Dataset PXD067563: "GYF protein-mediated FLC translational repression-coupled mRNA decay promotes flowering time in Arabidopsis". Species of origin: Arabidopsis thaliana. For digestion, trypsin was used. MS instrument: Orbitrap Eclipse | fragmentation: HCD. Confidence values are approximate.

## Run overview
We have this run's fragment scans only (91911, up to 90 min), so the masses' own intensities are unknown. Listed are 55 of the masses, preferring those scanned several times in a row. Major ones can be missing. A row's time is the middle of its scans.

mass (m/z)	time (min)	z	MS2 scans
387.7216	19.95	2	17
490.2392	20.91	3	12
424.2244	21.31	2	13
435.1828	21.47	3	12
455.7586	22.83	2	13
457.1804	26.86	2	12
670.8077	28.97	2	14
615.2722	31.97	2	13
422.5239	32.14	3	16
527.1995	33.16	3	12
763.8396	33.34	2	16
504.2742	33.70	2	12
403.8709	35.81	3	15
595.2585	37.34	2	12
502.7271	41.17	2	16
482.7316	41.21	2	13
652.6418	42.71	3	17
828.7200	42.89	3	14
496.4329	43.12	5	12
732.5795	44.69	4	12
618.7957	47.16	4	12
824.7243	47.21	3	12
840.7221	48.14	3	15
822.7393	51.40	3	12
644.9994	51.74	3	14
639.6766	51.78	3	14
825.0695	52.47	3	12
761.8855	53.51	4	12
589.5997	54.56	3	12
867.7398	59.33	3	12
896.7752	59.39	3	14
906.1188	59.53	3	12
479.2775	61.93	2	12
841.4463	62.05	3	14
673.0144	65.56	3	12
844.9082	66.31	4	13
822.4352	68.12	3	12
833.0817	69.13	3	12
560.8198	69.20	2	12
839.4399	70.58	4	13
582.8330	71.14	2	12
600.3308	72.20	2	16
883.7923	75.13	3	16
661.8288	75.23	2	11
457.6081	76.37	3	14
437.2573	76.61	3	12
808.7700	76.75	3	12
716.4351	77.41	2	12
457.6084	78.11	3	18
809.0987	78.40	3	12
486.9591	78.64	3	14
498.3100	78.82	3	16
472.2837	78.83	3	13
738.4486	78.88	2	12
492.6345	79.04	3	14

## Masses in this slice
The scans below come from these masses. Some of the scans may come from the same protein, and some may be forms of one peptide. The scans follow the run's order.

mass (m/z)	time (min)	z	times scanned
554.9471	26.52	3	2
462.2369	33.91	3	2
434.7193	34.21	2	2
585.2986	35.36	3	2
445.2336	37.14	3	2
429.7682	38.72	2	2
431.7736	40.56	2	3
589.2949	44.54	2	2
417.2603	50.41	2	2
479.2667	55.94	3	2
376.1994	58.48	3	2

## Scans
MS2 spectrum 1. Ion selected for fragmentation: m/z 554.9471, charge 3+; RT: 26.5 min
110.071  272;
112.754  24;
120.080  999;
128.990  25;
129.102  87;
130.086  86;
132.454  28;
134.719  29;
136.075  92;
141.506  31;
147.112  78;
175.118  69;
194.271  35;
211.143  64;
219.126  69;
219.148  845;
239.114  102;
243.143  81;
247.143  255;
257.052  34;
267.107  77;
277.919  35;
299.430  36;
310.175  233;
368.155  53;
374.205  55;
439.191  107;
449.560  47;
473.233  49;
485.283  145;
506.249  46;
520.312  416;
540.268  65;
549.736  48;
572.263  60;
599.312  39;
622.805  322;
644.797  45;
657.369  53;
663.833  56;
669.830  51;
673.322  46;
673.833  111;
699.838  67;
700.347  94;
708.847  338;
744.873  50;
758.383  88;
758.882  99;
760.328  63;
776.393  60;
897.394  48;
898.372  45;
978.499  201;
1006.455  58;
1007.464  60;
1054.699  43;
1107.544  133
Interpreted peaks:
120.080 imm. F
219.148 a2
520.312 y4
708.847 y12^2
622.805 y10^2
110.071 imm. H
247.143 b2
310.175 y2
978.499 y8
1107.544 y9
439.191 internal-ATHE
239.114 internal-TH
758.882 y13^2 13C
136.075 imm. Y
758.383 y13^2
129.102 y1-H2O
130.086 y1-NH3
147.112 y1
267.107 internal-HE
699.838 y12-H2O^2
211.143 internal-PI
1007.464 b9 13C
572.263 b10^2
1006.455 b9
374.205 internal-PIY
368.155 internal-THE
657.369 y5
673.322 y11^2
Plausible peptides:
* FVATHESYAHPIYK	near certain

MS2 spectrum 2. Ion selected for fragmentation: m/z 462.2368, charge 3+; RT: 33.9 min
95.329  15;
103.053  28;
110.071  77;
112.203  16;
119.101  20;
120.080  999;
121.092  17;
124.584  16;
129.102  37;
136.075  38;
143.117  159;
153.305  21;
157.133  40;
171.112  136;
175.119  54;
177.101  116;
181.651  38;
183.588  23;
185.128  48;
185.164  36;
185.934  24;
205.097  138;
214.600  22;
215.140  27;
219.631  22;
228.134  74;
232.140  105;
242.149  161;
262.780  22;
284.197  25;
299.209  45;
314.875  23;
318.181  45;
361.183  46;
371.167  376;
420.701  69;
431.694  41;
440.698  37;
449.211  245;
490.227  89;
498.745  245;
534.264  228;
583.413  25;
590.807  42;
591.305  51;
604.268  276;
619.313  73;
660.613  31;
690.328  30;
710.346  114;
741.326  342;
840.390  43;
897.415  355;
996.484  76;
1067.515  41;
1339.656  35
Interpreted peaks:
120.080 imm. F
371.167 y6^2
897.415 y8
741.326 y6
604.268 y5
498.745 y9^2
449.211 y8^2
534.264 y10^2
242.149 internal-GLA
143.117 internal-GL-CO
205.097 b2
171.112 internal-GL
177.101 a2
232.140 y2
490.227 y4
110.071 imm. H
996.484 y9
228.134 internal-AVG
619.313 y12^2
420.701 y7^2
175.119 y1
591.305 y11^2 13C
185.128 internal-LA
361.183 y3
318.181 b3
840.390 y7
590.807 y11^2
1067.515 y10
157.133 internal-LA-CO
440.698 y8-NH3^2
284.197 internal-LAV
Plausible peptides:
* FGLAVGVHNEEGR	near certain

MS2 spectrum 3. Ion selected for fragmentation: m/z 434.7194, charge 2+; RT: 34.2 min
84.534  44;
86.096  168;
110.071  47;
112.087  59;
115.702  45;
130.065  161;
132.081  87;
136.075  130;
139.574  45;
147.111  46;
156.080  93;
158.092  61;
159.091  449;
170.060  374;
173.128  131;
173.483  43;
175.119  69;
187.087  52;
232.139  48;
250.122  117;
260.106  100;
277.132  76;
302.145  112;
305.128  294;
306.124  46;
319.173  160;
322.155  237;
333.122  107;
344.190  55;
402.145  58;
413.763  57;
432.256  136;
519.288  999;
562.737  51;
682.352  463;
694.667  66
Interpreted peaks:
519.288 y5
682.352 y6
159.091 imm. W
322.155 a2
86.096 imm. L/I
319.173 y3
136.075 imm. Y
302.145 y3-NH3
175.119 y1
158.092 y1-NH3
112.087 imm. R-NH3
Plausible peptides:
* WYLSGSR	likely

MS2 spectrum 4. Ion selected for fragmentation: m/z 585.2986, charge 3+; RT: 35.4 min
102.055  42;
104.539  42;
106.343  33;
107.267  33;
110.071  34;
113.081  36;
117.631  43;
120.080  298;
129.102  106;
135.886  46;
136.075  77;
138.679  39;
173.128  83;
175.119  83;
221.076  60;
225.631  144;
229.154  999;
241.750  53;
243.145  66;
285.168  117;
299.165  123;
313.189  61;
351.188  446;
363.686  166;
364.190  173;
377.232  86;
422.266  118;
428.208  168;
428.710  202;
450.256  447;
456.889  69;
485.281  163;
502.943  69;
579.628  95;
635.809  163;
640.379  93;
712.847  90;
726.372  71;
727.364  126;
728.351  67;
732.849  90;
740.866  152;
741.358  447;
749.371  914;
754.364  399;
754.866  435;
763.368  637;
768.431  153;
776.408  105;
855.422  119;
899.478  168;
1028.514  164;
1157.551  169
Interpreted peaks:
229.154 y2
763.368 b13^2
450.256 b4
351.188 b3
754.866 b13-NH3^2
754.364 b13-H2O^2
120.080 imm. F
1157.551 y10
899.478 y8
428.208 b7^2
363.686 b6^2
1028.514 y9
635.809 b10^2
768.431 y7
225.631 b4^2
299.165 b5^2
855.422 b7
285.168 internal-QR
579.628 precursor-NH3^3
640.379 y6
712.847 b12^2
726.372 b6
102.055 imm. E
110.071 imm. H
Plausible peptides:
* RGHVFEEMQRPGTPL	near certain

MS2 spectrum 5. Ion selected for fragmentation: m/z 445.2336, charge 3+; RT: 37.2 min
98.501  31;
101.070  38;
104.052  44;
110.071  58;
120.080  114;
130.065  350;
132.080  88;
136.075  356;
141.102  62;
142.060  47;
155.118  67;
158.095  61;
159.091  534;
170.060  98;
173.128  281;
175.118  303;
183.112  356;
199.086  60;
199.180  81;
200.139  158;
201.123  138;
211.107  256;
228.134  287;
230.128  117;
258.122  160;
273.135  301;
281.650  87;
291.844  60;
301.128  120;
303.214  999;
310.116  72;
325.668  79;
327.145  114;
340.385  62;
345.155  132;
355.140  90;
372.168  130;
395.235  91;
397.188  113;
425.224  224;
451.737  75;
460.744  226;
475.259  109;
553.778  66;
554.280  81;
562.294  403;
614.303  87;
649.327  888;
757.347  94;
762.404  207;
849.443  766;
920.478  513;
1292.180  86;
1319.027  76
Interpreted peaks:
303.214 y2
649.327 y6
849.443 y8
159.091 imm. W
920.478 y9
562.294 y5
183.112 internal-SL-H2O
175.118 y1
273.135 y5-NH3^2
228.134 b2
173.128 internal-SL-CO
211.107 b2-NH3
460.744 y9^2
425.224 y8^2
762.404 y7
258.122 internal-WA
200.139 a2
201.123 internal-SL
345.155 internal-WAS
372.168 internal-NWA
301.128 internal-NW
230.128 internal-WA-CO
327.145 internal-WAS-H2O
397.188 b3-NH3
475.259 y4
281.650 y5^2
554.280 b5-H2O
451.737 y9-H2O^2
553.778 y10^2
158.095 y1-NH3
Plausible peptides:
* LNWASLSSGDKR	near certain

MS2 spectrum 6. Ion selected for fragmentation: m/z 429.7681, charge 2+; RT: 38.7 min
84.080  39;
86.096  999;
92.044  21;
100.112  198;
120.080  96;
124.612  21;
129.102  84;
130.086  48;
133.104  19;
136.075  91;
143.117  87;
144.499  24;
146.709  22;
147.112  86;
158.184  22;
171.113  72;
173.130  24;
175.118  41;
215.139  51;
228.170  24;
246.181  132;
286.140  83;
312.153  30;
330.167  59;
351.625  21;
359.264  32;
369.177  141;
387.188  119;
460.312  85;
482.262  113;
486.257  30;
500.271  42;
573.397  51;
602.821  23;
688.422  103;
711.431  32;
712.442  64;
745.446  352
Interpreted peaks:
86.096 imm. L/I
745.446 y7
246.181 y2
387.188 internal-GDIT
482.262 b5-H2O
688.422 y6
143.117 a2
147.112 y1
460.312 y4
129.102 y1-H2O
286.140 b3
171.113 b2
330.167 internal-DIT
215.139 internal-IT
573.397 y5
130.086 y1-NH3
500.271 b5
84.080 imm. K-NH3
359.264 y3
312.153 internal-DIT-H2O
228.170 y2-H2O
Plausible peptides:
* LGDITIVK	near certain

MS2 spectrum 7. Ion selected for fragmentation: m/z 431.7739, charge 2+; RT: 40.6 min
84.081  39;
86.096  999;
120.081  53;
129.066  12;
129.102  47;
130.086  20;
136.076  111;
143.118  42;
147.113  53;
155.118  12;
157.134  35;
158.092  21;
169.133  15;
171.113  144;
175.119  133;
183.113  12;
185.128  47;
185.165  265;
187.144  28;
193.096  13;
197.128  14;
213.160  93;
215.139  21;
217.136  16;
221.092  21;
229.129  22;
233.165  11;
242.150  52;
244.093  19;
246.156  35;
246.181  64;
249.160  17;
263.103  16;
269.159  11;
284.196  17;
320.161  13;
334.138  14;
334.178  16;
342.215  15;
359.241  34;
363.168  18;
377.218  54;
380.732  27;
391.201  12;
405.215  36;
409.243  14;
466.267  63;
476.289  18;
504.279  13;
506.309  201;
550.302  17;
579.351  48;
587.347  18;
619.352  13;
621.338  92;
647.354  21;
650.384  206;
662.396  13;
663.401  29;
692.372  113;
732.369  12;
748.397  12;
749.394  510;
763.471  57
Interpreted peaks:
86.096 imm. L/I
185.165 a2
650.384 y6
171.113 internal-LG
136.076 imm. Y
213.160 b2
246.181 y2
466.267 y4
763.471 y7
147.113 y1
242.150 internal-ALG
579.351 y5
129.102 y1-H2O
185.128 internal-LA
143.118 internal-LG-CO
84.081 imm. K-NH3
405.215 internal-ALGY
157.134 internal-LA-CO
221.092 internal-GY
130.086 y1-NH3
284.196 b3
334.178 internal-LGY
409.243 y3
320.161 internal-GYV
193.096 internal-GY-CO
Plausible peptides:
* VLALGYVK	near certain

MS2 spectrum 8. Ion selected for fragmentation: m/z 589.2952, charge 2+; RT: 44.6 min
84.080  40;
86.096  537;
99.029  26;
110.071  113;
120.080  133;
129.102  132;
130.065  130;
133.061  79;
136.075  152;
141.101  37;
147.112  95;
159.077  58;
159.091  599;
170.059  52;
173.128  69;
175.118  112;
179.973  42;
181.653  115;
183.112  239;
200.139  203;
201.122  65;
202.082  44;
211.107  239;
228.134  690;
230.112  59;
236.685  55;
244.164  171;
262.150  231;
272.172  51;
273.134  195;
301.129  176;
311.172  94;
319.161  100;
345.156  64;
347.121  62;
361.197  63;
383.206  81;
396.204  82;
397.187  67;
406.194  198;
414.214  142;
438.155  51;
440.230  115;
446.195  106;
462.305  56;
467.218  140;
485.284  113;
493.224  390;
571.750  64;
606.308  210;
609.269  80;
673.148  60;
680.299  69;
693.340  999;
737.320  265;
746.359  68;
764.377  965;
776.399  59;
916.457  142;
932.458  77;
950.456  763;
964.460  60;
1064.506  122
Compared with scan 5, the neutral mass is about 156.10 Da lighter. The peaks in common include that scan's b2. Shifted by that mass: that scan's y2 to 147.112 (y1 here), y4 to 319.161 (y3 here), y5 to 406.194 (y4 here), y6 to 493.224 (y5 here), y7 to 606.308 (y6 here).
Interpreted peaks:
693.340 y7
764.377 y8
950.456 y9
228.134 b2
159.091 imm. W
86.096 imm. L/I
493.224 y5
183.112 internal-SL-H2O
211.107 b2-NH3
606.308 y6
200.139 a2
406.194 y4
273.134 internal-NW-CO
301.129 internal-NW
916.457 b9
414.214 b3
467.218 y9-NH3^2
129.102 y1-H2O
1064.506 y10
319.161 y3
147.112 y1
396.204 b3-H2O
173.128 internal-SL-CO
746.359 y8-H2O
397.187 b3-NH3
201.122 internal-SL
345.156 internal-WAS
347.121 internal-SSGD
159.077 internal-AS
84.080 imm. K-NH3
Plausible peptides:
* LNWASLSSGDK	near certain

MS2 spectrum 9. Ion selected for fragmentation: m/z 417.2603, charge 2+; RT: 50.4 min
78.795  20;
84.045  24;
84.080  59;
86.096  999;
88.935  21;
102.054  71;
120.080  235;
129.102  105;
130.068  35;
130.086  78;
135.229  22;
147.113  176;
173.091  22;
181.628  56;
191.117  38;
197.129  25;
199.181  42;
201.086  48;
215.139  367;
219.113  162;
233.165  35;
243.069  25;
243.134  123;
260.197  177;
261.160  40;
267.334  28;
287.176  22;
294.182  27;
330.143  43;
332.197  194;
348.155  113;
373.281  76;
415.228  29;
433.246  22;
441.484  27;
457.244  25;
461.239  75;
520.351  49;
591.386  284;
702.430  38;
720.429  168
Interpreted peaks:
86.096 imm. L/I
215.139 a2
591.386 y5
120.080 imm. F
332.197 internal-AFL
260.197 y2
147.113 y1
720.429 y6
219.113 internal-AF
243.134 b2
348.155 internal-EAF
129.102 y1-H2O
130.086 y1-NH3
373.281 y3
461.239 b4
102.054 imm. E
84.080 imm. K-NH3
520.351 y4
201.086 internal-EA
330.143 internal-EAF-H2O
261.160 internal-FL
191.117 internal-AF-CO
233.165 internal-FL-CO
84.045 imm. E-H2O
173.091 internal-EA-CO
433.246 a4
Plausible peptides:
* LEAFLLK	near certain

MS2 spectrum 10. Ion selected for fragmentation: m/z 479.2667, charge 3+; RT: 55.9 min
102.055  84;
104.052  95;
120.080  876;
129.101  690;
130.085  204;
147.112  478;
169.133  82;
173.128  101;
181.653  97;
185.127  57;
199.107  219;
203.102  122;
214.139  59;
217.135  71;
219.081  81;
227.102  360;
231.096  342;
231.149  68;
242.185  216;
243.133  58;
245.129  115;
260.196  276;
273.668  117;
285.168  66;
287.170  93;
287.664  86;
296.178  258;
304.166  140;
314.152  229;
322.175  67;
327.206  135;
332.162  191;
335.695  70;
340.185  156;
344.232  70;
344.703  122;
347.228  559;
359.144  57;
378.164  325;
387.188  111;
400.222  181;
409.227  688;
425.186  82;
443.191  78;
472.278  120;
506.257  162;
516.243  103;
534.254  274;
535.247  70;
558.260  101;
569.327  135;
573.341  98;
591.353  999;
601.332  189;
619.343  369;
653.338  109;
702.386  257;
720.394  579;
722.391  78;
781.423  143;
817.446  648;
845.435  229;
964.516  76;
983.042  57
Interpreted peaks:
591.353 y5
120.080 imm. F
129.101 y1-H2O
409.227 y7^2
817.446 y7
720.394 y6
347.228 y3
147.112 y1
619.343 b5
227.102 internal-PE
231.096 internal-TE
378.164 internal-TEF
260.196 y2
296.178 y5^2
702.386 y6-H2O
314.152 internal-LMS-H2O
845.435 b7
199.107 internal-PE-CO
242.185 b2
130.085 y1-NH3
332.162 internal-LMS
601.332 b5-H2O
400.222 y7-H2O^2
506.257 internal-KTEF
340.185 internal-PEL
203.102 internal-TE-CO
472.278 b4
245.129 internal-FP
653.338 y11-NH3^2
558.260 internal-PELMS
573.341 y5-H2O
104.052 imm. M
287.170 y5-H2O^2
287.664 y5-NH3^2
102.055 imm. E
219.081 internal-MS
964.516 y8
217.135 internal-FP-CO
322.175 internal-PEL-H2O
243.133 internal-EL
Plausible peptides:
* LKTEFPELMSIK	near certain

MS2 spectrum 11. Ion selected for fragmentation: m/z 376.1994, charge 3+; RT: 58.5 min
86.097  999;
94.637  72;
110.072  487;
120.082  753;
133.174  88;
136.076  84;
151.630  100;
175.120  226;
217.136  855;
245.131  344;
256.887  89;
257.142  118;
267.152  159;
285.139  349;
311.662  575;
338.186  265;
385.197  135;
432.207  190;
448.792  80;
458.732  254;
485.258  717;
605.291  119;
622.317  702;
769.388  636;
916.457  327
Interpreted peaks:
86.097 imm. L/I
217.136 internal-PF-CO
120.082 imm. F
485.258 y3
622.317 y4
769.388 y5
311.662 y4^2
110.072 imm. H
285.139 internal-FH
245.131 internal-PF
916.457 y6
338.186 y2
458.732 y6^2
175.120 y1
432.207 internal-FFH
385.197 y5^2
605.291 y4-NH3
257.142 internal-FH-CO
136.076 imm. Y
Plausible peptides:
* LPFFHFYR	near certain

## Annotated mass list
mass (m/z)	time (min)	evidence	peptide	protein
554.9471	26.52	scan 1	FVATHESYAHPIYK	Uncharacterized protein (A0A654GDX4)
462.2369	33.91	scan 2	FGLAVGVHNEEGR	NIT1 (or a close relative)
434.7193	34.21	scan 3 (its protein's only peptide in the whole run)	WYLSGSR (uncertain)	CHI3, if the peptide is right (rests on one peptide)
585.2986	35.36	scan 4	RGHVFEEMQRPGTPL	LOS1
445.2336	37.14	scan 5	LNWASLSSGDKR	RBP45B
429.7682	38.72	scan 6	LGDITIVK	GGP1
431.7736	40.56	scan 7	VLALGYVK	GGP1
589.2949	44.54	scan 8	LNWASLSSGDK	RBP45B
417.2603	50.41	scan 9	LEAFLLK	D2HGDH
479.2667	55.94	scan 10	LKTEFPELMSIK	NRS/ER
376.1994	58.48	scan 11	LPFFHFYR	At4g29670

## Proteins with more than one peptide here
- Scans 5 and 8: 2 peptides of Polyadenylate-binding protein RBP45B (RBP45B, Q9SAB3). These scans cover residues 138-149 of its 405 residues.
- Scans 6 and 7: 2 peptides of Gamma-glutamyl peptidase 1 (GGP1, Q9M0A7). These scans cover residues 125-132 and 207-214 of its 250 residues.